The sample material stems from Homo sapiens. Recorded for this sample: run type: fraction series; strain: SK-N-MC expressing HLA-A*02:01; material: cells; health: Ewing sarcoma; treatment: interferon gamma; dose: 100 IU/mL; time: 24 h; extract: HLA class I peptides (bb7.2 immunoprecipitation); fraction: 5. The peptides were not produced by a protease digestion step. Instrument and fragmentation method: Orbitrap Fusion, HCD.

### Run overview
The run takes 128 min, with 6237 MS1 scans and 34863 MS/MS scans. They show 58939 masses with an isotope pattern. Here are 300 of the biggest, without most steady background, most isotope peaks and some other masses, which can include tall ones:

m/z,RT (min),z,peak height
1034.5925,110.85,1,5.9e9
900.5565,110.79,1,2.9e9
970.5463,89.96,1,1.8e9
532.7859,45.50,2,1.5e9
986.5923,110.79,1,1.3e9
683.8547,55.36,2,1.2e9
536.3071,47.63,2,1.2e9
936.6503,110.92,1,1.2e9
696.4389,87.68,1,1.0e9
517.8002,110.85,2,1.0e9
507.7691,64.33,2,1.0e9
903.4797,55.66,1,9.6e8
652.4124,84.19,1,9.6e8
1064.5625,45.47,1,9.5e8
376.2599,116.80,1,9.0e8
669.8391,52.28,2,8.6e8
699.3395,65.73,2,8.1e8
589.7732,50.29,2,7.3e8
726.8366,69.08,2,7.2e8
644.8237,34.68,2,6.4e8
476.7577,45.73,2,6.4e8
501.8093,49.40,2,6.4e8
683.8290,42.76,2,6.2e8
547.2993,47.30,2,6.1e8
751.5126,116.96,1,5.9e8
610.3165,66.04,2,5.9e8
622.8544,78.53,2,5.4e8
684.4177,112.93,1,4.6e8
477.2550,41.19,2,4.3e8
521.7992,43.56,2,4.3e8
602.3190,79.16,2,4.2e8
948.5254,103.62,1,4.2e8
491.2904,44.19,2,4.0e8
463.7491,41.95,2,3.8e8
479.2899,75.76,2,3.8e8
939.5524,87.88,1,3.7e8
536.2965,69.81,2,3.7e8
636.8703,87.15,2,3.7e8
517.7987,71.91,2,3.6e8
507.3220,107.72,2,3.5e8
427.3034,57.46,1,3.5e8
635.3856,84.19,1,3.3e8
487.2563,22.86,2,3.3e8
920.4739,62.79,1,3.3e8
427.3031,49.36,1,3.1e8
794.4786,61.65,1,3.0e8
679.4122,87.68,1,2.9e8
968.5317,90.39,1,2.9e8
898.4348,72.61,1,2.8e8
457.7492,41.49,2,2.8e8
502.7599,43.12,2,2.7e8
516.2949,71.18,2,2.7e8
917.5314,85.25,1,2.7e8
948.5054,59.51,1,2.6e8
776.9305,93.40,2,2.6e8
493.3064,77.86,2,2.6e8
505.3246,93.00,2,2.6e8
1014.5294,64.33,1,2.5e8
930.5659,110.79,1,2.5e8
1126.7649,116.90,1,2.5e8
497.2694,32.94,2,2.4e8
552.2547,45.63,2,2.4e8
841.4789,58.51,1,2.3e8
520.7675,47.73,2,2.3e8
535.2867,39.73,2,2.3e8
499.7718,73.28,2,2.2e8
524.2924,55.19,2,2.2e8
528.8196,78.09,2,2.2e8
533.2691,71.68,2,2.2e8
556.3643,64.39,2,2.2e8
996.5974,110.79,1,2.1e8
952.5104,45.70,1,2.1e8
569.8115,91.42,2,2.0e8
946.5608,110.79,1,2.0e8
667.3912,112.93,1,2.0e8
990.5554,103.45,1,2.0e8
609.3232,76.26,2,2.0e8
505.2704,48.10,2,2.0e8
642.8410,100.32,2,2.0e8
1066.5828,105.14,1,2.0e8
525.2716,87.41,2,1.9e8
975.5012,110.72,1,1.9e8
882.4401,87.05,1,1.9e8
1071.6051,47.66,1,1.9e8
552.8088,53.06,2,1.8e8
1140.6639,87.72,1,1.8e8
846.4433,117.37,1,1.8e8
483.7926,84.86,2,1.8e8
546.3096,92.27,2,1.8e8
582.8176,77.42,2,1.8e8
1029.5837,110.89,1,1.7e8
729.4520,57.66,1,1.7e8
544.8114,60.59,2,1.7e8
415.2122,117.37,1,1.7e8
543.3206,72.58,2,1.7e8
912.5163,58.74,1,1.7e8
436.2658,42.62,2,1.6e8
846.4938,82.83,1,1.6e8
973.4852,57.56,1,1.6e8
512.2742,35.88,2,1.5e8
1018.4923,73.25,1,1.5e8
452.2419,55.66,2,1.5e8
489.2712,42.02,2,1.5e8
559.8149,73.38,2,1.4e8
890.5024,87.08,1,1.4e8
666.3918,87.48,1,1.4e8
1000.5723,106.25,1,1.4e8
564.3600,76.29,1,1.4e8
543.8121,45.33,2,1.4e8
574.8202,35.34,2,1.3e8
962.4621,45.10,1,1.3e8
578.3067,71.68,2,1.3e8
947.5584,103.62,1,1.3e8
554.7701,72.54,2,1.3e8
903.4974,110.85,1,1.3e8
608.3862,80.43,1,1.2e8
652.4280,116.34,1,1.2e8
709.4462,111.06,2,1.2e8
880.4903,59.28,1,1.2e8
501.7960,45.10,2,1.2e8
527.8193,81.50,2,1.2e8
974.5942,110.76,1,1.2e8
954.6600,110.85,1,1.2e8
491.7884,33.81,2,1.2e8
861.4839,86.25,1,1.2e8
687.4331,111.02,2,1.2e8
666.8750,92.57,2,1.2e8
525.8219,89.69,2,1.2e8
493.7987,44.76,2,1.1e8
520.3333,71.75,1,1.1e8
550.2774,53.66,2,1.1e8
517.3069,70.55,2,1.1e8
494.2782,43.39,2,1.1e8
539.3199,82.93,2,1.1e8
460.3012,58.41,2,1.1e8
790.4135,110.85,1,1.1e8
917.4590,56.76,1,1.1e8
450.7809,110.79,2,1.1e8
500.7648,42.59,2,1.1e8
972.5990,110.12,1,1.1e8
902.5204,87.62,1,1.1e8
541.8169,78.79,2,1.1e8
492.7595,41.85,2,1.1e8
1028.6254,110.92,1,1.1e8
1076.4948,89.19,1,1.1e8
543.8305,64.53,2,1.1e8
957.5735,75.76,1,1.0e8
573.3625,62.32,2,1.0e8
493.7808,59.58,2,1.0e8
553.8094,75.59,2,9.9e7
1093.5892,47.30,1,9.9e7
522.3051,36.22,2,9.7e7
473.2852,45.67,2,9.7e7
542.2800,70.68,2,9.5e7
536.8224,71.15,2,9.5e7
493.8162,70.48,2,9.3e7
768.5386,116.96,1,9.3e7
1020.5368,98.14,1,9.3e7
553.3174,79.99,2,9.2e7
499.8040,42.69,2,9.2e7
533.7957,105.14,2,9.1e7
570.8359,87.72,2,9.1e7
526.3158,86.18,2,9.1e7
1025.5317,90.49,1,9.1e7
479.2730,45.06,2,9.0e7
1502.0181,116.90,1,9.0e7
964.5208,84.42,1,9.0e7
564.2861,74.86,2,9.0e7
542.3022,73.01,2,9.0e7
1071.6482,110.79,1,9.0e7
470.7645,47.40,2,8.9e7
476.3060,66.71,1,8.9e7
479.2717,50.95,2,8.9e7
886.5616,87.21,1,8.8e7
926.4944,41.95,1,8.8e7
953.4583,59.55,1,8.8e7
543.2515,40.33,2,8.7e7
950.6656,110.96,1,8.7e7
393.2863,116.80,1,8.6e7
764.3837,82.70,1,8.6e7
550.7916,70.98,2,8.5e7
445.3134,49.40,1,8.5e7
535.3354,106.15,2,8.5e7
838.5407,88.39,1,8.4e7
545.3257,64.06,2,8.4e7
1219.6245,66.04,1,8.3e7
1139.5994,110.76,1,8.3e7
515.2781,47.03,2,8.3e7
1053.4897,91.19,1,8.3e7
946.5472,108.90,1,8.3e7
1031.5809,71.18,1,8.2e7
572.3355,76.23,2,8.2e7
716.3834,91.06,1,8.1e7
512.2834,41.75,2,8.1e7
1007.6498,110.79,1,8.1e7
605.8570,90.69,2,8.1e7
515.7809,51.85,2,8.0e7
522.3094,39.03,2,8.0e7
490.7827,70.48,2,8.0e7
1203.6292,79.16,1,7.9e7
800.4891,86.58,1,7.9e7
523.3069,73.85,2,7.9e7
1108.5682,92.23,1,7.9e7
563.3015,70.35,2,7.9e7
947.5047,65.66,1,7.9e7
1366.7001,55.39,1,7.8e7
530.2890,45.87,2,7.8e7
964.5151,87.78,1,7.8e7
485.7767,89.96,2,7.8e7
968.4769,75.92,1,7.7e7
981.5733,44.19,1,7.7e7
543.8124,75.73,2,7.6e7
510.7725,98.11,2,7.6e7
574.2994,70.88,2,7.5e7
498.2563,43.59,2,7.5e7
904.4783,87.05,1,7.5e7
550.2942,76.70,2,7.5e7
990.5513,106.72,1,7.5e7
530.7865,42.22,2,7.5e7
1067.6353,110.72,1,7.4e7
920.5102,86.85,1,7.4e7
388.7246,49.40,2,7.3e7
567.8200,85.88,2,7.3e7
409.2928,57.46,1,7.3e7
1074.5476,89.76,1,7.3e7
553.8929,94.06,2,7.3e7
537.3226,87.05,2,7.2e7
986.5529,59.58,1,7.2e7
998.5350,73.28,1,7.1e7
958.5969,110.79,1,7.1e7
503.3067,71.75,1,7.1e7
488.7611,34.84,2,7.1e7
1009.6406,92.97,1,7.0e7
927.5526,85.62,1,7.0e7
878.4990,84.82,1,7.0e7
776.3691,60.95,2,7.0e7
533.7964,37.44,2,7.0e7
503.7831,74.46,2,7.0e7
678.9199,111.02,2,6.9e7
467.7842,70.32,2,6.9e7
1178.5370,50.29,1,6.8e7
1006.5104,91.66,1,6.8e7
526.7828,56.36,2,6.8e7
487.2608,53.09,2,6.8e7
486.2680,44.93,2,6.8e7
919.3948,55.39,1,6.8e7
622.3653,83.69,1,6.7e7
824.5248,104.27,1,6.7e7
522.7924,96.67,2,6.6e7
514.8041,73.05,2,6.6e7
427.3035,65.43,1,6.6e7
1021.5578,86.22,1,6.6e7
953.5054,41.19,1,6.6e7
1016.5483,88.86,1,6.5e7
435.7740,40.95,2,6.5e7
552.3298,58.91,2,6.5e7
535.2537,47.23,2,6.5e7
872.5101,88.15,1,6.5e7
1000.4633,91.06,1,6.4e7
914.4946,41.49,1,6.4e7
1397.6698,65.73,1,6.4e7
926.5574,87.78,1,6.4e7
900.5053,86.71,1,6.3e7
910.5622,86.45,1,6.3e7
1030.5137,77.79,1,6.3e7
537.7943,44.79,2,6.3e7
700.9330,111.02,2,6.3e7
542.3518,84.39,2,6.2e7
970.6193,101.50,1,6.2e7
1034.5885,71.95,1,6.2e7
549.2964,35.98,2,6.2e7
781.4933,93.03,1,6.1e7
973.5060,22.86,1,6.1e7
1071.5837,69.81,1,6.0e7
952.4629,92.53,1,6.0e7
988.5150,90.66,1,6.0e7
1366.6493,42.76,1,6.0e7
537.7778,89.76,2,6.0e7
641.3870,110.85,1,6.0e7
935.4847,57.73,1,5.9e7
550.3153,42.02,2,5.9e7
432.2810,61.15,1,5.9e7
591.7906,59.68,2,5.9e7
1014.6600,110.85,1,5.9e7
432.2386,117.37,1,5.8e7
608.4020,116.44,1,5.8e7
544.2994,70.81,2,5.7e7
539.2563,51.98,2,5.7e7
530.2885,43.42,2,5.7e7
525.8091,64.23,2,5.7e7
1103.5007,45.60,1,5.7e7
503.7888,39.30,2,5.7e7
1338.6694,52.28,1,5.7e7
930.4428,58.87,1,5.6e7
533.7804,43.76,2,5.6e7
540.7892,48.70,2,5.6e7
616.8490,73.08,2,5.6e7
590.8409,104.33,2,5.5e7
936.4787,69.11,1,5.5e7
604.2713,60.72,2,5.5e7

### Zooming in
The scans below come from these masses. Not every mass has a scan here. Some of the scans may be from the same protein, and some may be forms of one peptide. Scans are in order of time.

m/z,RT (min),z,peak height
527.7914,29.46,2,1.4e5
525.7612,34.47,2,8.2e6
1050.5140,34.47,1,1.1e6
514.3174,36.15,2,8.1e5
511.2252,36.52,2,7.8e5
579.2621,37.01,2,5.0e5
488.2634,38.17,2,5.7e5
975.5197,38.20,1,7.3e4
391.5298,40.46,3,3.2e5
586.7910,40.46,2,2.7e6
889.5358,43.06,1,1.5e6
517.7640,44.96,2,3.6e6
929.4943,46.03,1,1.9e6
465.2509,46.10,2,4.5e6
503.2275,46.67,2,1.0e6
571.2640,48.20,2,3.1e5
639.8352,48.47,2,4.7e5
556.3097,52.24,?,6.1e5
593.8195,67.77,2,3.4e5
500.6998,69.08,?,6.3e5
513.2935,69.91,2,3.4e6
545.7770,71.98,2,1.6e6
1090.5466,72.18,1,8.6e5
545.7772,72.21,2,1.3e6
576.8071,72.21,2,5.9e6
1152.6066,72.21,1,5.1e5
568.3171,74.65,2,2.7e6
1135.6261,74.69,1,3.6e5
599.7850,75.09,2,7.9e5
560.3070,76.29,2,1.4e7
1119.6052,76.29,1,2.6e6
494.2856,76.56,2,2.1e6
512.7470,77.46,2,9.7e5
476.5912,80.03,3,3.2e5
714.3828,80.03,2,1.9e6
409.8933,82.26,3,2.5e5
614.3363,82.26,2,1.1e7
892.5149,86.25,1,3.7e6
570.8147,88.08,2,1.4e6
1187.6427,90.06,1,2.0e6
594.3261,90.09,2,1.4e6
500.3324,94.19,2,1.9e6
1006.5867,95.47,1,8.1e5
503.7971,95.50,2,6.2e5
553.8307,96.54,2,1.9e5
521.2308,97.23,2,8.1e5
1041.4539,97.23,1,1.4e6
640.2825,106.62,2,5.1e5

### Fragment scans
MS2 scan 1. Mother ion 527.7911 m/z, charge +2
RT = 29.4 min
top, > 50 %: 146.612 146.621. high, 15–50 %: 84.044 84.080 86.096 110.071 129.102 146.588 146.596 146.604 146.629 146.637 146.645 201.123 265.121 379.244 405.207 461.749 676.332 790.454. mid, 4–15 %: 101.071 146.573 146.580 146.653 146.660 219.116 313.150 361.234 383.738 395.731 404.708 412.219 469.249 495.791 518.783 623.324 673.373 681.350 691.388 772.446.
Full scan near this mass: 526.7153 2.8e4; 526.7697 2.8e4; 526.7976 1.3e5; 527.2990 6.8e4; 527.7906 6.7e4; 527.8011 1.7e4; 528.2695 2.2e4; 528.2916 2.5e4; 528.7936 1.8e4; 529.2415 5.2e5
Fragment annotation:
y2 265.12
y6 676.33
b3 379.24
b6 691.39
b7 790.45
b7++ 395.73
b8++ 469.25
y2-CH4SO 201.12
b3-H2O 361.23
b6-H2O 673.37
b7-H2O 772.45
parent-CH4SO++ 495.79
parent-H2O++ 518.78
internal PNT 313.15
internal PNTV 412.22
imm K-NH3 84.08
imm L/I 86.10
imm H 110.07
Candidate peptides:
- KIHPNTVM[Oxidation]V, 99%
Protein: Solute carrier family 35 member G2 (SLC35G2, Q8TBE7)

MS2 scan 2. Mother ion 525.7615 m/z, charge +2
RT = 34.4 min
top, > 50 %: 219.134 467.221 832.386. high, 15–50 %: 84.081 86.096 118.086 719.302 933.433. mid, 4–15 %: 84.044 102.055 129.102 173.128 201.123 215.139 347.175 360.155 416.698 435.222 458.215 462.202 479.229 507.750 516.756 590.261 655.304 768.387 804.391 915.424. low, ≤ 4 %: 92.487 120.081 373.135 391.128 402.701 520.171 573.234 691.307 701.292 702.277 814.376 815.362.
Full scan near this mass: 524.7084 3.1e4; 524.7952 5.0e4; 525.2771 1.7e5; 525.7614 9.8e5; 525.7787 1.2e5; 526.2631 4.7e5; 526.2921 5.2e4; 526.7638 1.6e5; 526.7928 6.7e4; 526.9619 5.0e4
Fragment annotation:
y1 118.09
y2 219.13
b3 347.18
b4 462.20
b5 590.26
b6 719.30
b6++ 360.16
b7 832.39
b7++ 416.70
b8 933.43
b8++ 467.22
y2-H2O 201.12
b5-NH3 573.23
b6-CH4SO 655.30
b6-H2O 701.29
b6-NH3 702.28
b7-CH4SO 768.39
b7-H2O 814.38
b7-NH3 815.36
b8-H2O 915.42
b8-H2O++ 458.22
a6 691.31
a7 804.39
parent-H2O++ 516.76
internal IT 215.14
internal DQE 373.14
internal M[Oxidation]DQ 391.13
internal M[Oxidation]DQE 520.17
imm E-H2O 84.04
imm K-NH3 84.08
imm L/I 86.10
imm E 102.06
Candidate peptides:
- KAM[Oxidation]DQEITV, 99%
Protein: COP9 signalosome complex subunit 3 (COPS3, Q9UNS2)

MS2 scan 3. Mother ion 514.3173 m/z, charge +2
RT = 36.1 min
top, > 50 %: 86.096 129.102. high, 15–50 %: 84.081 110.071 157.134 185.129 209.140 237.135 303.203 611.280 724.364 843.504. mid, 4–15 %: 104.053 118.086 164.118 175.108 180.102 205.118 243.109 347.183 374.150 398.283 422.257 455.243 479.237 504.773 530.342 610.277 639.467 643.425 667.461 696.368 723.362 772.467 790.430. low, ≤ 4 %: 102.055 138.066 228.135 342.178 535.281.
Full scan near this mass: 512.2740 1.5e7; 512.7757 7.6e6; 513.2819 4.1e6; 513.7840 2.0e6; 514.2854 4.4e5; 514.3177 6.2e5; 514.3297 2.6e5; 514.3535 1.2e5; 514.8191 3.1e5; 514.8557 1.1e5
Fragment annotation:
y4 530.34
y5 643.43
y6 772.47
y7 843.50
y7++ 422.26
b2 185.13
a2 157.13
imm K-NH3 84.08
imm L/I 86.10
imm E 102.06
Candidate peptides:
- ALAEINRKI, 99%
Protein: UPF0547 protein C16orf87 (C16orf87, Q6PH81)

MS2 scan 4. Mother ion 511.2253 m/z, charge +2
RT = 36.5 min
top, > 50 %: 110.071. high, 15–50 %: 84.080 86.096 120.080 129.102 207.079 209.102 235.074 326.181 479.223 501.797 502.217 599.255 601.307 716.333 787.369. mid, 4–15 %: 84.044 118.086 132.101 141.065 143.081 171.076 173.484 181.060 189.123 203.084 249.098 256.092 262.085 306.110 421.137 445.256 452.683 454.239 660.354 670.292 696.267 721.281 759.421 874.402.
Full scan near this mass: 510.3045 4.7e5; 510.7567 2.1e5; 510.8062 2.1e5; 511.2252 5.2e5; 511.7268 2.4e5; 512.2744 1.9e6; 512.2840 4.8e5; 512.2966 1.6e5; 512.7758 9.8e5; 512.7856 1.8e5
Fragment annotation:
y1 118.09
y2 189.12
y3 326.18
y4 454.24
y5 601.31
y6 716.33
y7 787.37
y8 874.40
b2 235.07
b3 306.11
b4 421.14
b6 696.27
b8++ 452.68
b2-CH4SO 171.08
a2 207.08
parent-CH4SO++ 479.22
parent-H2O++ 502.22
internal HA 209.10
imm Q-NH3 84.04
imm H 110.07
imm F 120.08
Candidate peptides:
- M[Oxidation]SADFQHAV, 99%
Protein: Pyridoxal phosphate homeostasis protein (PLPBP, O94903)

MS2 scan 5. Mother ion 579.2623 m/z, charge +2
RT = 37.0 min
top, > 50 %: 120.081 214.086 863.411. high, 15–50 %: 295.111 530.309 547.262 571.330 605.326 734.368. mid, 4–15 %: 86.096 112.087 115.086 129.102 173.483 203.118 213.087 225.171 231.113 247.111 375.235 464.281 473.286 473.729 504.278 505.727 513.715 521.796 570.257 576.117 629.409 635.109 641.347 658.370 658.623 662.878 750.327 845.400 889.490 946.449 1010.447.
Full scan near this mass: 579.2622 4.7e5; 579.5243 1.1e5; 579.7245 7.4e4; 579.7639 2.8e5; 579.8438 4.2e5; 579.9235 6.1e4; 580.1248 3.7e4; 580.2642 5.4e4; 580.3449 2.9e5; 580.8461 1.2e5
Fragment annotation:
y3 375.24
y4 504.28
y5 605.33
y6 734.37
y7 863.41
y8 1010.45
y8++ 505.73
b2 295.11
b8++ 513.72
y7-H2O 845.40
y8-CH4SO 946.45
y8-CH4SO++ 473.73
b2-CH4SO 231.11
parent-CH4SO++ 547.26
parent-H2O++ 570.26
imm L/I 86.10
imm R-NH3 112.09
imm F 120.08
Candidate peptides:
- FM[Oxidation]EETERSL, 99%
Protein: T-complex protein 1 subunit eta (CCT7, Q99832)

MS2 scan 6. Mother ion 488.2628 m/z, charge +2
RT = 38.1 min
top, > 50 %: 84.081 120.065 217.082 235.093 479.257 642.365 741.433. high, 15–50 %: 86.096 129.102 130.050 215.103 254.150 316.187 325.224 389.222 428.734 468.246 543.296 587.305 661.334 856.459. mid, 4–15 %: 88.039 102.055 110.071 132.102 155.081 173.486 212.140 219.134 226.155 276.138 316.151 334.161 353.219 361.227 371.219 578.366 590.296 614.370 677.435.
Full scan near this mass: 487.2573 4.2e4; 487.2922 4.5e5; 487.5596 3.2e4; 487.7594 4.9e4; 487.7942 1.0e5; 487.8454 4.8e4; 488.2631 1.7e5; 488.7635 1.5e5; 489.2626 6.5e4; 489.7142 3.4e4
Fragment annotation:
y1 120.07
y2 235.09
y3 334.16
y6 587.31
b2 276.14
b3 389.22
b5 543.30
b6 642.37
b7 741.43
b7++ 371.22
b8 856.46
b8++ 428.73
y1-H2O 102.06
y2-H2O 217.08
y3-H2O 316.15
b2-CH4SO 212.14
b3-CH4SO 325.22
b6-CH4SO 578.37
b7-CH4SO 677.44
a3 361.23
a6 614.37
parent-H2O++ 479.26
internal PG 155.08
internal VD 215.10
internal PGV 254.15
internal PGVV 353.22
internal PGVVD 468.25
imm K-NH3 84.08
imm L/I 86.10
imm D 88.04
Candidate peptides:
- KM[Oxidation]IPGVVDT, 99%
Protein: Ribose-5-phosphate isomerase (RPIA, P49247)

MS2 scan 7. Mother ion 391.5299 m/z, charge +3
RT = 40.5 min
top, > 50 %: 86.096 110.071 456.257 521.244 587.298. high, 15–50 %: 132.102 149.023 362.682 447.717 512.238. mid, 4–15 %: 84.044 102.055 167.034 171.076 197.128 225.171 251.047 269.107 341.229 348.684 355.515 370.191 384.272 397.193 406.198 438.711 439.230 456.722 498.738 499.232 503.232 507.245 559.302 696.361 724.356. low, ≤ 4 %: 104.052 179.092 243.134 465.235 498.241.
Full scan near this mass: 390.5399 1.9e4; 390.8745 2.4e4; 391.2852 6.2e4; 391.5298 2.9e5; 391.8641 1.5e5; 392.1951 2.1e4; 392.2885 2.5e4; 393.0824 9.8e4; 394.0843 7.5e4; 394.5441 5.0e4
Fragment annotation:
y1 132.10
b3 341.23
b4 456.26
b5 587.30
b6 724.36
b6++ 362.68
b7++ 406.20
b8++ 456.72
b9++ 521.24
y2-H2O 243.13
b4-NH3 439.23
b7-H2O++ 397.19
b8-H2O++ 447.72
b9-H2O++ 512.24
a5 559.30
a6 696.36
internal MH 269.11
imm E-H2O 84.04
imm L/I 86.10
imm E 102.06
imm M 104.05
imm H 110.07
Candidate peptides:
- RLADMHSTEI, 99%
Protein: Nuclear pore complex protein Nup155 (NUP155, O75694)

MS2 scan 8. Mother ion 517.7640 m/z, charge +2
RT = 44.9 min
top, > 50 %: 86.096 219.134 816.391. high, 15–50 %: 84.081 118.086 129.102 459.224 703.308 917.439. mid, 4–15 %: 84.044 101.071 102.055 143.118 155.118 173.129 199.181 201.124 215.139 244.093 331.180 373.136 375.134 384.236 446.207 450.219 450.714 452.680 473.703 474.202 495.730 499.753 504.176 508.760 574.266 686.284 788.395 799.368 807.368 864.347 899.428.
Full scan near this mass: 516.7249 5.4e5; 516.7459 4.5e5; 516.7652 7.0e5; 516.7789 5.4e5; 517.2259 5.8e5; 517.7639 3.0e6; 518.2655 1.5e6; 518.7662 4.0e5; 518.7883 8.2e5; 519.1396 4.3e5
Compared with scan 2, the neutral mass is about 15.99 Da lighter. The peaks in common include scan 2's y1 and y2. Moved by the same mass: that scan's b3 to 331.18, b4 to 446.21, b5 to 574.27, b6 to 703.31, b7 to 816.39.
Fragment annotation:
y1 118.09
y2 219.13
b3 331.18
b4 446.21
b5 574.27
b6 703.31
b7 816.39
b8 917.44
b8++ 459.22
y2-H2O 201.12
b6-NH3 686.28
b7-NH3 799.37
b8-H2O 899.43
b8-H2O++ 450.22
b8-NH3++ 450.71
a7 788.40
parent-H2O++ 508.76
internal IT 215.14
internal DQ 244.09
internal DQE 373.14
internal MDQ 375.13
internal MDQE 504.18
imm E-H2O 84.04
imm K-NH3 84.08
imm L/I 86.10
imm Q 101.07
imm E 102.06
Candidate peptides:
- KAMDQEITV, 99%
Protein: COP9 signalosome complex subunit 3 (COPS3, Q9UNS2)

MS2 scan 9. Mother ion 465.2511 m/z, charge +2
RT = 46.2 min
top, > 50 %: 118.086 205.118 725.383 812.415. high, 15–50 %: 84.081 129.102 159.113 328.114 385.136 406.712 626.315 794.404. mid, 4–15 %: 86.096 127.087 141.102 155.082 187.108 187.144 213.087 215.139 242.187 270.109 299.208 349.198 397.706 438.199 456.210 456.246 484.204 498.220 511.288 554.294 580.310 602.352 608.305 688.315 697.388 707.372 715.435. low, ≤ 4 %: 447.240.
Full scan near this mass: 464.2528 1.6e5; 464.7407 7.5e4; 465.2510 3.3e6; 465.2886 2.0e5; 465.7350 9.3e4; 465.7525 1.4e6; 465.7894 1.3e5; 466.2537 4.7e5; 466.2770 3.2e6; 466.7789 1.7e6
Fragment annotation:
y1 118.09
y2 205.12
y7 688.32
b2 242.19
b3 299.21
b5 511.29
b6 626.32
b7 725.38
b8 812.42
b8++ 406.71
y2-H2O 187.11
b6-H2O 608.31
b7-H2O 707.37
b8-H2O 794.40
b8-H2O++ 397.71
a7 697.39
parent-H2O++ 456.25
internal GP-CO 127.09
internal GP 155.08
internal PD 213.09
internal GPD 270.11
internal PDD 328.11
internal GPDD 385.14
imm K-NH3 84.08
imm L/I 86.10
Candidate peptides:
- KLGPDDVSV, 99%
Protein: Ubiquitin-protein ligase E3A (UBE3A, Q05086)

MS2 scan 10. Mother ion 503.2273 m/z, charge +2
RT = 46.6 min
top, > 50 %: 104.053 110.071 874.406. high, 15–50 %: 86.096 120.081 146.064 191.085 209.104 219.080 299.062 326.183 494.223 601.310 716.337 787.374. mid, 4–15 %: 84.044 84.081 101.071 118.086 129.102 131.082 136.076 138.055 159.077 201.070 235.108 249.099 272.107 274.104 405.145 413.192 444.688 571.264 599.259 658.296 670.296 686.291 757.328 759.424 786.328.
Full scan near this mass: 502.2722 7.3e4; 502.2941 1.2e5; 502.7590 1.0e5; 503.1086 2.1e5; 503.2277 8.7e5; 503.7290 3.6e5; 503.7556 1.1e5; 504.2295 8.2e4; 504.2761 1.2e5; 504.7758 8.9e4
Compared with scan 4, the neutral mass is about 16.00 Da lighter. Shared peaks include that scan's y1, y3, y5, y6, y7 and y8. Moved by the same mass, divided by the ion's charge: that scan's b2 to 219.08, b4 to 405.15, b8++ to 444.69.
Fragment annotation:
y1 118.09
y3 326.18
y5 601.31
y6 716.34
y7 787.37
y8 874.41
b2 219.08
b4 405.15
b8++ 444.69
b2-H2O 201.07
b3-H2O 272.11
a2 191.09
parent-H2O++ 494.22
internal SA-CO 131.08
internal SA 159.08
internal HA 209.10
internal SAD 274.10
internal FQH 413.19
imm Q-NH3 84.04
imm Q 101.07
imm M 104.05
imm H 110.07
imm F 120.08
Candidate peptides:
- MSADFQHAV, 99%
Protein: Pyridoxal phosphate homeostasis protein (PLPBP, O94903)

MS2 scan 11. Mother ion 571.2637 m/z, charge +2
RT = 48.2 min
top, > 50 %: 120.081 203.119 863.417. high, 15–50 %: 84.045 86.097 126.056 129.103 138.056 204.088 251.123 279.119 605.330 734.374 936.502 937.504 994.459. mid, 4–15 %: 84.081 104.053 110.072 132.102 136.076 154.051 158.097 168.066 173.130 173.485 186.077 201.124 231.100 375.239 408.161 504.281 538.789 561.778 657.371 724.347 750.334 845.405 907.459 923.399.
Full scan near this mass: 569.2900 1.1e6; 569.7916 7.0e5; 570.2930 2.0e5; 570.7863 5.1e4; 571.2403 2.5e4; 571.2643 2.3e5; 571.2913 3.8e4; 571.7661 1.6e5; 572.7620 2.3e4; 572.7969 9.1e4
Against scan 5, the neutral mass is about 16.00 Da lighter. The peaks in common include that scan's y3, y4, y5, y6 and y7. Moved by the same mass: scan 5's b2 to 279.12, y8 to 994.46.
Fragment annotation:
y1 132.10
y3 375.24
y4 504.28
y5 605.33
y6 734.37
y7 863.42
y8 994.46
b2 279.12
b3 408.16
b7 923.40
y2-H2O 201.12
y7-H2O 845.41
a2 251.12
internal ET 231.10
imm E-H2O 84.05
imm L/I 86.10
imm M 104.05
imm F 120.08
Candidate peptides:
- FMEETERSL, 99%
Protein: T-complex protein 1 subunit eta (CCT7, Q99832)

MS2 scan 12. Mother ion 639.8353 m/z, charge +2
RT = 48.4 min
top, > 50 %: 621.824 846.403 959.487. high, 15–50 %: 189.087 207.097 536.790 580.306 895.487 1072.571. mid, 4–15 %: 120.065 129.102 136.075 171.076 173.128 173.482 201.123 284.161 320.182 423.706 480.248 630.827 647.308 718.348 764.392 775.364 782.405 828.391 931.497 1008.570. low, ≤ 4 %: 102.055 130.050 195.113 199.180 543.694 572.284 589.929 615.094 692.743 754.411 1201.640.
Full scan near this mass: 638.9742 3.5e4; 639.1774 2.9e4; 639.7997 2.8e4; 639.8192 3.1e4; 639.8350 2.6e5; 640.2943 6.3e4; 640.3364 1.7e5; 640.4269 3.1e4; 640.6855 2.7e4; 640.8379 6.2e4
Fragment annotation:
y1 120.07
y2 207.10
y3 320.18
b5 647.31
b6 718.35
b7 775.36
b8 846.40
b8++ 423.71
b9 959.49
b9++ 480.25
b10 1072.57
b10++ 536.79
b11++ 580.31
y1-H2O 102.06
y2-H2O 189.09
b8-CH4SO 782.41
b8-H2O 828.39
b9-CH4SO 895.49
b10-CH4SO 1008.57
a9 931.50
parent-H2O++ 630.83
internal IS-CO 173.13
internal IS 201.12
Candidate peptides:
- KM[Oxidation]IEEAGAIIST, 99%
Protein: Cytosolic acyl coenzyme A thioester hydrolase (ACOT7, O00154)

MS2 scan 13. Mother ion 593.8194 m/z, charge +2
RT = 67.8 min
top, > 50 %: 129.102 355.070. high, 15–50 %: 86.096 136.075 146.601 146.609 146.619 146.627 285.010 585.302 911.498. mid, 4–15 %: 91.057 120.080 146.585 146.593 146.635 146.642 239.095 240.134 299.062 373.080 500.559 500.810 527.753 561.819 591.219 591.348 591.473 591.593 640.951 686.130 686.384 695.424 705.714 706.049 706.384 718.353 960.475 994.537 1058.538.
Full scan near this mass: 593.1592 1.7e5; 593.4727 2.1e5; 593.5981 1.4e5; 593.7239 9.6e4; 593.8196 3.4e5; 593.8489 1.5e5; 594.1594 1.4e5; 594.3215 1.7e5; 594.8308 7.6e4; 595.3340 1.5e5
Fragment annotation:
y5 695.42
y7 911.50
y8 1058.54
y8-CH4SO 994.54
parent-CH4SO++ 561.82
parent-NH3++ 585.30
imm L/I 86.10
imm F 120.08
Candidate peptides:
- KM[Oxidation]TDLFIRF, 90%
Protein: Zinc finger SWIM domain-containing protein 3 (ZSWIM3, Q96MP5)

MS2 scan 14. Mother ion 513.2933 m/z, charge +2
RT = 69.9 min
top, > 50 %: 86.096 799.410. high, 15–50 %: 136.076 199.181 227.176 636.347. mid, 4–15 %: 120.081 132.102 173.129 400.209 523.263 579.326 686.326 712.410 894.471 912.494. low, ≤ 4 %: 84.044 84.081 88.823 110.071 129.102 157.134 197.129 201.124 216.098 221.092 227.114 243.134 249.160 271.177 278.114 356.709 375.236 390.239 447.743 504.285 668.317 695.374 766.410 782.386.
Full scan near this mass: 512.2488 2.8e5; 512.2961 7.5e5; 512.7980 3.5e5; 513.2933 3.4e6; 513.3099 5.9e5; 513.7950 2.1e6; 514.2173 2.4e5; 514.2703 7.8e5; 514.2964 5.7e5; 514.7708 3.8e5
Fragment annotation:
y1 132.10
y3 375.24
y5 579.33
y6 636.35
y7 799.41
y7++ 400.21
y8 912.49
b2 227.18
b3 390.24
b5 504.29
b8++ 447.74
y2-NH3 271.18
y7-NH3 782.39
a2 199.18
internal YG 221.09
internal YGG 278.11
imm L/I 86.10
imm F 120.08
imm Y 136.08
Candidate peptides:
- ILYGGFSRL, 99%
Protein: DnaJ homolog subfamily C member 13 (DNAJC13, O75165)

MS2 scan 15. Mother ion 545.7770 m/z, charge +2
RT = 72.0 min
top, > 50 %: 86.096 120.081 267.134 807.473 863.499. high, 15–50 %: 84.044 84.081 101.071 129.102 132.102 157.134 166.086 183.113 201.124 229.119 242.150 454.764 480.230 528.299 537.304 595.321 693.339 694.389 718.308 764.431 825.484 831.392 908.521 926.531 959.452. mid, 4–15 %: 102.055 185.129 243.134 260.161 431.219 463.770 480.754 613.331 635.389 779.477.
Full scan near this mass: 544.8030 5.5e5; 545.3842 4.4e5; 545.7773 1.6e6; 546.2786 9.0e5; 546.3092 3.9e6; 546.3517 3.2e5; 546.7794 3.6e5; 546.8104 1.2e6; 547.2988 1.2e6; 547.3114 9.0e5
Fragment annotation:
y1 132.10
y2 260.16
b2 185.13
b6 718.31
b7 831.39
b8 959.45
y2-H2O 242.15
y2-NH3 243.13
a2 157.13
imm E-H2O 84.04
imm L/I 86.10
imm Q 101.07
imm E 102.06
Candidate peptides:
- ALQEEM[Oxidation]LQL, 99%
Protein: mRNA export factor GLE1 (GLE1, Q53GS7)
Further peaks fit a co-eluting peptide: EVVERVLTF [z=2] - y1 166.09, b2 229.12, y2 267.13, b5 613.33, y5 635.39, y6 764.43, b7 825.48, y7 863.50, b8 926.53

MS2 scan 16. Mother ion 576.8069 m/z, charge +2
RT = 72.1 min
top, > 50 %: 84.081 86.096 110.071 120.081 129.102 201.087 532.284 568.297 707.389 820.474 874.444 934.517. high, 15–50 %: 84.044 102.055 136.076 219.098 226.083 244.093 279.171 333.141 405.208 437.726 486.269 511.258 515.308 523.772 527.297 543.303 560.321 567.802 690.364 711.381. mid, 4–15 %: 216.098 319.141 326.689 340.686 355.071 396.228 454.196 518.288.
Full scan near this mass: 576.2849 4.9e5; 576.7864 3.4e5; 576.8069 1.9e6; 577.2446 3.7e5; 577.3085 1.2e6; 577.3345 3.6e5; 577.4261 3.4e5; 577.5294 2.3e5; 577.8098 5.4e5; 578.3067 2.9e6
Fragment annotation:
y2 219.10
y3 333.14
b5 560.32
b6 707.39
b7 820.47
b8 934.52
b9++ 532.28
y2-H2O 201.09
b4-NH3 396.23
b6-NH3 690.36
b9-NH3++ 523.77
parent-H2O++ 567.80
parent-NH3++ 568.30
internal NE-CO 216.10
internal NE-H2O 226.08
internal NE 244.09
internal GNF 319.14
imm E-H2O 84.04
imm K-NH3 84.08
imm L/I 86.10
imm E 102.06
imm F 120.08
Candidate peptides:
- KLGNFFINEA, 99%
Protein: Serine/threonine-protein kinase PLK2 (PLK2, Q9NYY3)

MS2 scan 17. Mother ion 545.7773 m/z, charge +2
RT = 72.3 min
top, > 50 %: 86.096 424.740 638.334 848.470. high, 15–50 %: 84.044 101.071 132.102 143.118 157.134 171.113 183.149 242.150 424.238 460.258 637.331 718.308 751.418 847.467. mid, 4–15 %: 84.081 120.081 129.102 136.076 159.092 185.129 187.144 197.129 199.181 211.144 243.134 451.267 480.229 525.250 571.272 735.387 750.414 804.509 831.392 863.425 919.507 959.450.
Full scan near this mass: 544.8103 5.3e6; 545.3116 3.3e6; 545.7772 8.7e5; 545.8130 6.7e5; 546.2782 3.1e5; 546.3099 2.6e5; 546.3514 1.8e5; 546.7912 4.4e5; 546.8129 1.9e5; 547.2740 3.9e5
Same precursor as scan 15 and at about the same time. The peaks in common include that scan's b2, b6, b7, b8 and y1.
Fragment annotation:
y1 132.10
b2 185.13
b5 571.27
b6 718.31
b7 831.39
b8 959.45
y2-NH3 243.13
a2 157.13
imm E-H2O 84.04
imm L/I 86.10
imm Q 101.07
Candidate peptides:
- ALQEEM[Oxidation]LQL, 99%
Protein: mRNA export factor GLE1 (GLE1, Q53GS7)
Further peaks fit a co-eluting peptide: GLAPLGEYRL [z=2] - b2 171.11, b3 242.15, y3 451.27, y5 637.33, y6 750.41, y7 847.47

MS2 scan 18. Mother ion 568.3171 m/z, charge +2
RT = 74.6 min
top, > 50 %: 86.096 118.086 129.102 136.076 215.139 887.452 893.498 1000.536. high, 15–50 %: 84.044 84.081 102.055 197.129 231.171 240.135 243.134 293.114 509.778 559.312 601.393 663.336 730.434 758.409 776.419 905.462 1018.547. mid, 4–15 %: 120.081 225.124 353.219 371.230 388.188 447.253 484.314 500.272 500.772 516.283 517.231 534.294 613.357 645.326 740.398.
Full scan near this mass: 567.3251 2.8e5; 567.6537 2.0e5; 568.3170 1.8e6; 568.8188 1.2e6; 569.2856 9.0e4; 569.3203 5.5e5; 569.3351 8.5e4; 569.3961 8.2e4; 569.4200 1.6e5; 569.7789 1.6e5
Fragment annotation:
y1 118.09
y2 231.17
y5 601.39
y6 730.43
y7 893.50
y7++ 447.25
b2 243.13
b5 663.34
b6 776.42
b7 905.46
b8 1018.55
b8++ 509.78
b2-H2O 225.12
b3-H2O 388.19
b4-H2O 517.23
b5-H2O 645.33
b6-H2O 758.41
b7-H2O 887.45
b8-H2O 1000.54
b8-H2O++ 500.77
a1 102.06
a2 215.14
parent-H2O++ 559.31
internal YE 293.11
internal EKL-H2O 353.22
internal EKL 371.23
internal KLEL 484.31
internal EKLE 500.27
internal LYEK 534.29
imm E-H2O 84.04
imm K-NH3 84.08
imm L/I 86.10
imm Y 136.08
Candidate peptides:
- ELYEKLELV, 99%
Protein: Cyclin-dependent kinase 9 (CDK9, P50750)

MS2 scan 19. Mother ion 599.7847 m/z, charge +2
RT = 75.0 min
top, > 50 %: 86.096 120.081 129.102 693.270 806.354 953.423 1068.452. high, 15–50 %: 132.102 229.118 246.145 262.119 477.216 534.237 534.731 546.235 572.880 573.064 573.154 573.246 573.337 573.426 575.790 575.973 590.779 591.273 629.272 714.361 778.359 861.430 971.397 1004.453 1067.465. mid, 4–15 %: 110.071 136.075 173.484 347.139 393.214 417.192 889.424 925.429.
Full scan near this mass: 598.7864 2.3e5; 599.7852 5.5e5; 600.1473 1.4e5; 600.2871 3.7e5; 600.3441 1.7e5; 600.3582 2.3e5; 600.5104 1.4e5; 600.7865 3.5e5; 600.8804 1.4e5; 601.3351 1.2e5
Fragment annotation:
y1 132.10
y2 246.15
y3 393.21
b3 417.19
b4 546.24
b5 693.27
b5++ 347.14
b6 806.35
b7 953.42
b7++ 477.22
b8 1067.47
b8++ 534.24
y2-NH3 229.12
b5-CH4SO 629.27
b7-CH4SO 889.42
a6 778.36
a7 925.43
parent-H2O++ 590.78
parent-NH3++ 591.27
internal FN 262.12
imm L/I 86.10
imm F 120.08
Candidate peptides:
- RMEEM[Oxidation]IFNL, 99%
Protein: Protein phosphatase EYA1 (EYA1, Q99502) (or a close relative)

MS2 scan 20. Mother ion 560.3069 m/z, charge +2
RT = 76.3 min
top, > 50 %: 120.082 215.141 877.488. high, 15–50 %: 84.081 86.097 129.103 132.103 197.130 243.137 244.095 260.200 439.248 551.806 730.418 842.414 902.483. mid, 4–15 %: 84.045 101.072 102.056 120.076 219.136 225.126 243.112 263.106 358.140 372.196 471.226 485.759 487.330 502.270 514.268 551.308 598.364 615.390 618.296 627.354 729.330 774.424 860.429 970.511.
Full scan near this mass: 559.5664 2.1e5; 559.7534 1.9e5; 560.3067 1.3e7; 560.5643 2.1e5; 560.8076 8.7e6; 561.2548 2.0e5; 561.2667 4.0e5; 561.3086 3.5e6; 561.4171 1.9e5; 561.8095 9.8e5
Fragment annotation:
y1 132.10
y2 260.20
y4 487.33
y5 615.39
y6 730.42
y7 877.49
y7++ 439.25
b2 243.14
b7 860.43
y5-NH3 598.36
b2-H2O 225.13
b3-H2O 372.20
b6-H2O 729.33
b7-H2O 842.41
b8-H2O 970.51
b8-H2O++ 485.76
a1 102.06
a2 215.14
parent-H2O++ 551.31
internal QN 243.11
internal DQ 244.10
internal FD 263.11
internal DQN 358.14
internal DQNL 471.23
imm E-H2O 84.05
imm K-NH3 84.08
imm L/I 86.10
imm Q 101.07
imm F 120.08
Candidate peptides:
- ELFDQNLKL, 99%
Protein: Trafficking protein particle complex subunit 4 (TRAPPC4, Q9Y296)

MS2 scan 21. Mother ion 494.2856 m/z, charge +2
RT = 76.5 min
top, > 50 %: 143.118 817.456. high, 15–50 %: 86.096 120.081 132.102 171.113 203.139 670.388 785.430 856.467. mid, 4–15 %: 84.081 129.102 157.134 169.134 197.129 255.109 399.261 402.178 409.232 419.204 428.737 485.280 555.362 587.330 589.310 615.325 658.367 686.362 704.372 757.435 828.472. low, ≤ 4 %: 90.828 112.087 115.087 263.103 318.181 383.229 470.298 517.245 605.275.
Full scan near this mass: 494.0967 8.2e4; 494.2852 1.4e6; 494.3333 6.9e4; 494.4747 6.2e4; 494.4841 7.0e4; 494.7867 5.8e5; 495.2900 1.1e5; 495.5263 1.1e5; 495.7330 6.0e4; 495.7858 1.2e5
Fragment annotation:
y1 132.10
y2 203.14
y4 399.26
y5 555.36
y6 670.39
y7 817.46
y7++ 409.23
b2 171.11
b3 318.18
b5 589.31
b6 686.36
b7 785.43
b8 856.47
b8++ 428.74
a2 143.12
a6 658.37
a7 757.44
a8 828.47
parent-H2O++ 485.28
internal PV-CO 169.13
internal PV 197.13
internal FD 263.10
internal FDR 419.20
imm L/I 86.10
imm R-NH3 112.09
imm F 120.08
Candidate peptides:
- GIFDRPVAI, 99%
Protein: Dihydrolipoyllysine-residue succinyltransferase component of 2-oxoglutarate dehydrogenase complex, mitochondrial (DLST, P36957)

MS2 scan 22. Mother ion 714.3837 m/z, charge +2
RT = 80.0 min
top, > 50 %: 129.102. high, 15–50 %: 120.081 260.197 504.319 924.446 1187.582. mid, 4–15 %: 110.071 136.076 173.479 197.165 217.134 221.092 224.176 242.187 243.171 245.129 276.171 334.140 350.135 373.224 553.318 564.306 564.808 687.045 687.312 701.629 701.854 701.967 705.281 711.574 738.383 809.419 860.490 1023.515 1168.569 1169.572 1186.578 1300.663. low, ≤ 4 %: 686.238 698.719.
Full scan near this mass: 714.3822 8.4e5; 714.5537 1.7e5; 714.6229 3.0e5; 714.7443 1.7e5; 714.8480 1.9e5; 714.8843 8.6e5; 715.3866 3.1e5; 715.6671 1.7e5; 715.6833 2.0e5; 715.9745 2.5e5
Fragment annotation:
y2 260.20
y4 504.32
y9 1023.52
y10 1186.58
b2 242.19
b6 738.38
b7 809.42
b8 924.45
b10 1168.57
y2-NH3 243.17
b2-H2O 224.18
internal GEF 334.14
internal YGE 350.14
internal PFK 373.22
imm F 120.08
imm Y 136.08
y10 13C 1187.58
Candidate peptides:
- KLYGEFADPFKL, 99%
Protein: Nuclear pore complex protein Nup155 (NUP155, O75694)

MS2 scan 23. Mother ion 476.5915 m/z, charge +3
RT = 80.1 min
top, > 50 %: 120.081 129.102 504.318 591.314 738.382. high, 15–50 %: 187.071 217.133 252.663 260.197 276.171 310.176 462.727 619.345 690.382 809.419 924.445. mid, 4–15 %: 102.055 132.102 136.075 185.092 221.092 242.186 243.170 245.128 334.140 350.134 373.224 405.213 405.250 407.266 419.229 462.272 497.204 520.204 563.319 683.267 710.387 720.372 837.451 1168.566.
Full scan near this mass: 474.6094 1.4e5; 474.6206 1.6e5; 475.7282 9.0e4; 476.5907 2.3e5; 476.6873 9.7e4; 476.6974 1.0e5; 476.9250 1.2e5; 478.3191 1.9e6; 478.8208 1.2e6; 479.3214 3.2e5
The same neutral mass as scan 22, at another charge and at about the same time. The peaks in common include that scan's b2, b6, b7, b8, b10, y2 and y4.
Fragment annotation:
y1 132.10
y2 260.20
y3 407.27
y4 504.32
y4++ 252.66
y5 619.35
y5++ 310.18
y6 690.38
y7 837.45
y7++ 419.23
b2 242.19
b3 405.25
b4 462.27
b5 591.31
b6 738.38
b7 809.42
b7++ 405.21
b8 924.45
b8++ 462.73
b10 1168.57
y2-NH3 243.17
b6-H2O 720.37
a5 563.32
a6 710.39
internal GE 187.07
internal PF-CO 217.13
internal YG 221.09
internal PF 245.13
internal FK 276.17
internal GEF 334.14
internal YGE 350.13
internal PFK 373.22
internal YGEF 497.20
imm E 102.06
imm F 120.08
imm Y 136.08
Candidate peptides:
- KLYGEFADPFKL, 99%
Protein: Nuclear pore complex protein Nup155 (NUP155, O75694)

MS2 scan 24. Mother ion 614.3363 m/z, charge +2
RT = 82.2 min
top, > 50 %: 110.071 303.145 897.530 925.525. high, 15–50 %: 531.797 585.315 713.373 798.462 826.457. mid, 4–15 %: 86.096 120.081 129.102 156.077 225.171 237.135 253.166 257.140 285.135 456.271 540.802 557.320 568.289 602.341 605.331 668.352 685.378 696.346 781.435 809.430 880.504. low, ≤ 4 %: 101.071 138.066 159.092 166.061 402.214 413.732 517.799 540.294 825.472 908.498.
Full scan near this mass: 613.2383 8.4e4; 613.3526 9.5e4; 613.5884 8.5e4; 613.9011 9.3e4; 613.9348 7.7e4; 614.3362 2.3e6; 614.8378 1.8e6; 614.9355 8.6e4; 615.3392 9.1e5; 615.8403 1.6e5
Fragment annotation:
y2 303.15
y3 402.21
b3 456.27
b4 585.32
b5 713.37
b6 826.46
b6++ 413.73
b7 925.53
b8++ 531.80
y2-H2O 285.14
b2-NH3 253.17
b4-NH3 568.29
b5-NH3 696.35
b6-NH3 809.43
b7-NH3 908.50
a4 557.32
a5 685.38
a6 798.46
a7 897.53
parent-H2O++ 605.33
internal VH 237.14
imm L/I 86.10
imm Q 101.07
imm H 110.07
imm F 120.08
imm W 159.09
Candidate peptides:
- RLWEQLVHF, 99%
Protein: Proteasome assembly chaperone 4 (PSMG4, Q5JS54)

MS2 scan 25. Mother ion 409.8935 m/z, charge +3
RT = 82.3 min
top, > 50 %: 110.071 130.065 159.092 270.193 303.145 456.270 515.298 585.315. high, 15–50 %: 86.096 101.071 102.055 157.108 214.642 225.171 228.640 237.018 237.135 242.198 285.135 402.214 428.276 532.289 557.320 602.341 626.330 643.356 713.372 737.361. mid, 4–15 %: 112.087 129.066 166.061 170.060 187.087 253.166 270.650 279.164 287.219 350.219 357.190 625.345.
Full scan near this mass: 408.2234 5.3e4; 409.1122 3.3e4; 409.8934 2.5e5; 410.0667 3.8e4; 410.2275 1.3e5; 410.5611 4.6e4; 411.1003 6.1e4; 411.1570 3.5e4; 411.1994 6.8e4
Same neutral mass as scan 24, in a different charge state and at about the same time. Recurring here: that scan's b3, b4, b5, y2 and y3.
Fragment annotation:
y2 303.15
y3 402.21
y4 515.30
y5 643.36
b2 270.19
b3 456.27
b3++ 228.64
b4 585.32
b5 713.37
b5++ 357.19
y2-H2O 285.14
y5-NH3 626.33
b2-NH3 253.17
a2 242.20
a3 428.28
a4 557.32
internal VH 237.14
internal LVH 350.22
imm L/I 86.10
imm Q 101.07
imm E 102.06
imm H 110.07
imm R-NH3 112.09
imm W 159.09
Candidate peptides:
- RLWEQLVHF, 99%
Protein: Proteasome assembly chaperone 4 (PSMG4, Q5JS54)

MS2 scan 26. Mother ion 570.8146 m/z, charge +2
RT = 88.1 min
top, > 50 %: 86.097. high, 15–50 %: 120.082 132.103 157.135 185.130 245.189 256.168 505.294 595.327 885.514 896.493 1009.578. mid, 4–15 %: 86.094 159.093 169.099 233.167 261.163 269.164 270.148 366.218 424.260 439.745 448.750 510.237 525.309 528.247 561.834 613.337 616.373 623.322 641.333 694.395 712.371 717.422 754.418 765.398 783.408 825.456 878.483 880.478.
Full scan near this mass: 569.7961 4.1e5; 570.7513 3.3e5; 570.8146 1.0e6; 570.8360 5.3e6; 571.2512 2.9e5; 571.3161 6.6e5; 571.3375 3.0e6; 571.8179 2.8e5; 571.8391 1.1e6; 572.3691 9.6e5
Fragment annotation:
y1 132.10
y2 269.16
y3 366.22
y6 595.33
y7 694.40
y8 880.48
b2 261.16
a2 233.17
internal ATP 270.15
imm L/I 86.10
imm F 120.08
imm W 159.09
Candidate peptides:
- FLWVGATPHL, 99%
Protein: Proteasome assembly chaperone 4 (PSMG4, Q5JS54)

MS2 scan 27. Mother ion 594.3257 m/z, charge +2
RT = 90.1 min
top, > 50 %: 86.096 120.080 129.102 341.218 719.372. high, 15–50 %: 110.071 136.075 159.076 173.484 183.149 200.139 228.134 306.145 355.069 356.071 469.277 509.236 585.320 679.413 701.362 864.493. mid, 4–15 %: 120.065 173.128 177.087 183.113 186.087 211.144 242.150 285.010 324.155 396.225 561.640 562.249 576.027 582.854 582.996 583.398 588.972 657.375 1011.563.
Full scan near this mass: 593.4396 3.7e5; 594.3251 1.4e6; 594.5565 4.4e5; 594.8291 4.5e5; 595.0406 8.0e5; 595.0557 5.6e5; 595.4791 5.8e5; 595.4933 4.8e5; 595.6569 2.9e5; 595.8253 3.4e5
Fragment annotation:
y1 120.07
y2 177.09
y3 324.16
y5 509.24
y7 719.37
b2 228.13
b3 341.22
b4 469.28
b6 679.41
b8 864.49
b9 1011.56
y2-H2O 159.08
y3-H2O 306.15
y7-H2O 701.36
a2 200.14
parent-H2O++ 585.32
internal PI-CO 183.15
internal GQ 186.09
internal PI 211.14
internal LQ 242.15
internal QPIG 396.23
imm L/I 86.10
imm F 120.08
Candidate peptides:
- NLLQPIGQFGT, 99%
Protein: DNA topoisomerase 2-alpha (TOP2A, P11388) (or a close relative)

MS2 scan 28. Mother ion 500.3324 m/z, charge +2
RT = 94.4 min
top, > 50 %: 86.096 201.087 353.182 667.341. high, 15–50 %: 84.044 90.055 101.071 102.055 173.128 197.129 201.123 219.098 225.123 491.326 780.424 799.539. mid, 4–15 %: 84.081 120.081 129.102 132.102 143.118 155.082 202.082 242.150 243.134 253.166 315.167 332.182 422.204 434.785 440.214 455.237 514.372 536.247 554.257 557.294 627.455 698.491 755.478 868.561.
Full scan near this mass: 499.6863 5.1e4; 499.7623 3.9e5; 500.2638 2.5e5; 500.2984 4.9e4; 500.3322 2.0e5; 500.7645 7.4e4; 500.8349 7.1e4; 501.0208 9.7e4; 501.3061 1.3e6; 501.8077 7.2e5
Fragment annotation:
y1 132.10
y4 514.37
y5 627.46
y6 698.49
y7 799.54
b2 201.12
b7 755.48
b8 868.56
b8++ 434.79
a2 173.13
parent-H2O++ 491.33
imm L/I 86.10
Candidate peptides:
- SLTALRLLL, 99%
Protein: Kelch repeat and BTB domain-containing protein 11 (KBTBD11, O94819)

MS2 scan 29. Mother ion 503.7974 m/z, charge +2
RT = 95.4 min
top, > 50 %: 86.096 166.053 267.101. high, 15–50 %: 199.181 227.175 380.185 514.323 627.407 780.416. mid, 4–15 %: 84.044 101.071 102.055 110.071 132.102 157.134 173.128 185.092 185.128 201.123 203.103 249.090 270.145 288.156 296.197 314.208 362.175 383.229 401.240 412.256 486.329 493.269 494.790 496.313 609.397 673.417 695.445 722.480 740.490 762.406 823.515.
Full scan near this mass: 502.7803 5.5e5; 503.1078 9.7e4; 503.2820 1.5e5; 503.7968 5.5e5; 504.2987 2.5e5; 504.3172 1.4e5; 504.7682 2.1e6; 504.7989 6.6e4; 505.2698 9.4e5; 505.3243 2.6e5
Fragment annotation:
y1 166.05
y2 267.10
y3 380.19
y4 493.27
y7 780.42
b2 227.18
b3 314.21
b4 401.24
b5 514.32
b6 627.41
b7 740.49
y1-CH4SO 102.06
y2-CH4SO 203.10
y2-H2O 249.09
y3-H2O 362.18
y7-H2O 762.41
b3-H2O 296.20
b4-H2O 383.23
b5-H2O 496.31
b6-H2O 609.40
b7-H2O 722.48
a2 199.18
a5 486.33
parent-H2O++ 494.79
internal LS-CO 173.13
internal LS 201.12
internal LSS-H2O 270.15
internal LSS 288.16
imm L/I 86.10
Candidate peptides:
- LLSSLLLTM[Oxidation], 99%
Protein: Anaphase-promoting complex subunit 7 (ANAPC7, Q9UJX3)

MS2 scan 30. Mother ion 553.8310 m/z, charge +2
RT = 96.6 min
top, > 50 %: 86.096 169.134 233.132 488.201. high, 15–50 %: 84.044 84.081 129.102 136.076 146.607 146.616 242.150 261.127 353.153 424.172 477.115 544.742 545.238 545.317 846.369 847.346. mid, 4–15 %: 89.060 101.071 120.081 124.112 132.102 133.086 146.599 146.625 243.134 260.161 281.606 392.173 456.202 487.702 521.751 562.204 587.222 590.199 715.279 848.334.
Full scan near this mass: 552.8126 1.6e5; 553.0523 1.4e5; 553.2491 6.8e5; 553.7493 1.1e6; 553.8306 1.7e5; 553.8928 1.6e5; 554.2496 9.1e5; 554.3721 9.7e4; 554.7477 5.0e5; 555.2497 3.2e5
Fragment annotation: none made
Candidate peptides: unknown

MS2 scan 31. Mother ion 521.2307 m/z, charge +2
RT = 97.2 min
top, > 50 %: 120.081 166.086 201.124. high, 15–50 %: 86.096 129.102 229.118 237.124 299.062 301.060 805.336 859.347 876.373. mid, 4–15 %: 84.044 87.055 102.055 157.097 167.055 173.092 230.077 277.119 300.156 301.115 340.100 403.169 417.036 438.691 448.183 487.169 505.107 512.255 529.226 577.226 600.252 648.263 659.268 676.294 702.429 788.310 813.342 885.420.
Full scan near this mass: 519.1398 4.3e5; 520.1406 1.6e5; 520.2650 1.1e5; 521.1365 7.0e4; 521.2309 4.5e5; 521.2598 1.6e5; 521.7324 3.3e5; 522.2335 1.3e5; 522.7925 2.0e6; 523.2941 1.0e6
Fragment annotation:
y1 166.09
y2 237.12
y7 813.34
b2 229.12
b3 300.16
b5 529.23
b6 676.29
b7 805.34
b8 876.37
b6-NH3 659.27
b7-NH3 788.31
b8-NH3 859.35
a2 201.12
internal DN 230.08
internal FE 277.12
internal ADN 301.12
internal ADNF 448.18
imm E-H2O 84.04
imm L/I 86.10
imm N 87.06
imm E 102.06
imm F 120.08
Candidate peptides:
- DIADNFEAF, 99%
Protein: T-complex protein 1 subunit eta (CCT7, Q99832)

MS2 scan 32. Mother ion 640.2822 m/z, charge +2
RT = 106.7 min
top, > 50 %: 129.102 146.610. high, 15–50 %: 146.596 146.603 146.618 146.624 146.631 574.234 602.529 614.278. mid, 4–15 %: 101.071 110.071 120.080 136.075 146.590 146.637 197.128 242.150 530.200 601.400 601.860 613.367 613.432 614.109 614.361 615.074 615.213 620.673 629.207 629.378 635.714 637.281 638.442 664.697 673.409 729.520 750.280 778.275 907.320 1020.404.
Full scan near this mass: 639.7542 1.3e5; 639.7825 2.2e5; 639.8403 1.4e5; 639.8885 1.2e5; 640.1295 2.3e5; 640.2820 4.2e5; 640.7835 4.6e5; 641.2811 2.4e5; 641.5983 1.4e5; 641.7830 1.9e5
Fragment annotation: none made
Candidate peptides: not identified

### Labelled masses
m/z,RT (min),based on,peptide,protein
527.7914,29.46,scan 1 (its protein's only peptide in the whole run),KIHPNTVM[Oxidation]V,SLC35G2 (rests on one peptide)
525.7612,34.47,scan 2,KAM[Oxidation]DQEITV,COPS3
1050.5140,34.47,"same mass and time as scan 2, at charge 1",KAM[Oxidation]DQEITV,COPS3
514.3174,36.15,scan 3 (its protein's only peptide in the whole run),ALAEINRKI,C16orf87 (rests on one peptide)
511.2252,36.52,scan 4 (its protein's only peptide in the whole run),M[Oxidation]SADFQHAV,PLPBP (rests on one peptide)
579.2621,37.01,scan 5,FM[Oxidation]EETERSL,CCT7
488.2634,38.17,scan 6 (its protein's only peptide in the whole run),KM[Oxidation]IPGVVDT,RPIA (rests on one peptide)
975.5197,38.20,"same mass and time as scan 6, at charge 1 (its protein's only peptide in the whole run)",KM[Oxidation]IPGVVDT,RPIA (rests on one peptide)
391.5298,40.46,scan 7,RLADMHSTEI,NUP155
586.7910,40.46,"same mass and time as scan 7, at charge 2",RLADMHSTEI,NUP155
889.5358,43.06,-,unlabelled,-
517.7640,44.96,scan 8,KAMDQEITV,COPS3
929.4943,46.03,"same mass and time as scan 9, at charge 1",KLGPDDVSV,UBE3A
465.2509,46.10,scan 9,KLGPDDVSV,UBE3A
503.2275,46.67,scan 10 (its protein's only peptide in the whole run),MSADFQHAV,PLPBP (rests on one peptide)
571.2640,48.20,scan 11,FMEETERSL,CCT7
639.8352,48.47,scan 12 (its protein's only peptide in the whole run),KM[Oxidation]IEEAGAIIST,ACOT7 (rests on one peptide)
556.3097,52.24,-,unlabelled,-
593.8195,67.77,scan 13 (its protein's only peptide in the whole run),KM[Oxidation]TDLFIRF,ZSWIM3 (rests on one peptide)
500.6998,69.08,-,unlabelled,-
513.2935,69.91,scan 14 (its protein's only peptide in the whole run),ILYGGFSRL,DNAJC13 (rests on one peptide)
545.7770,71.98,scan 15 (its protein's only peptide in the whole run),ALQEEM[Oxidation]LQL,GLE1 (rests on one peptide)
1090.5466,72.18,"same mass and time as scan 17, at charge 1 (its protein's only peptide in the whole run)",ALQEEM[Oxidation]LQL,GLE1 (rests on one peptide)
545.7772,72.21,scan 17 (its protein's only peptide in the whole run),ALQEEM[Oxidation]LQL,GLE1 (rests on one peptide)
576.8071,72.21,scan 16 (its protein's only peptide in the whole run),KLGNFFINEA,PLK2 (rests on one peptide)
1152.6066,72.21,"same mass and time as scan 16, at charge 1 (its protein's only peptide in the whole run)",KLGNFFINEA,PLK2 (rests on one peptide)
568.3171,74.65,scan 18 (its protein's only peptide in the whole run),ELYEKLELV,CDK9 (rests on one peptide)
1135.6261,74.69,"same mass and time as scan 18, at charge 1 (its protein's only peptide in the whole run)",ELYEKLELV,CDK9 (rests on one peptide)
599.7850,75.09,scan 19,RMEEM[Oxidation]IFNL,EYA1 (or a close relative)
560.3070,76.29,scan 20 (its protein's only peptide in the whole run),ELFDQNLKL,TRAPPC4 (rests on one peptide)
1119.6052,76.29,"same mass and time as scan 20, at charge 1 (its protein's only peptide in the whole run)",ELFDQNLKL,TRAPPC4 (rests on one peptide)
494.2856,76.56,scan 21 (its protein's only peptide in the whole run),GIFDRPVAI,DLST (rests on one peptide)
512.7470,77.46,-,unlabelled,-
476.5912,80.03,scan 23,KLYGEFADPFKL,NUP155
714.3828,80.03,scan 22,KLYGEFADPFKL,NUP155
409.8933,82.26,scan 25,RLWEQLVHF,PSMG4
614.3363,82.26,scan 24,RLWEQLVHF,PSMG4
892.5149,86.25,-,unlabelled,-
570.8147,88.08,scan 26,FLWVGATPHL,PSMG4
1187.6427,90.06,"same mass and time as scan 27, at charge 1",NLLQPIGQFGT,TOP2A (or a close relative)
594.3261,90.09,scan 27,NLLQPIGQFGT,TOP2A (or a close relative)
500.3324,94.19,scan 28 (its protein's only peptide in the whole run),SLTALRLLL,KBTBD11 (rests on one peptide)
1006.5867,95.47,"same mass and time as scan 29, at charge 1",LLSSLLLTM[Oxidation],ANAPC7
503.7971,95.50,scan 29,LLSSLLLTM[Oxidation],ANAPC7
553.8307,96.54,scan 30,unlabelled,-
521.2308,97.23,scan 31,DIADNFEAF,CCT7
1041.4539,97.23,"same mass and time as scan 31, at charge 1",DIADNFEAF,CCT7
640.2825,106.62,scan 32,unlabelled,-

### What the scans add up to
- Scans 5, 11 and 31: 2 peptides of T-complex protein 1 subunit eta (CCT7, Q99832). These scans cover residues 381-389 and 483-491 of its 543 residues.
- Scans 7, 22 and 23: 2 peptides of Nuclear pore complex protein Nup155 (NUP155, O75694). These scans cover residues 1100-1109 and 1187-1198 of its 1391 residues.
- Scans 24, 25 and 26: 2 peptides of Proteasome assembly chaperone 4 (PSMG4, Q5JS54). These scans cover residues 20-28 and 38-47 of its 123 residues.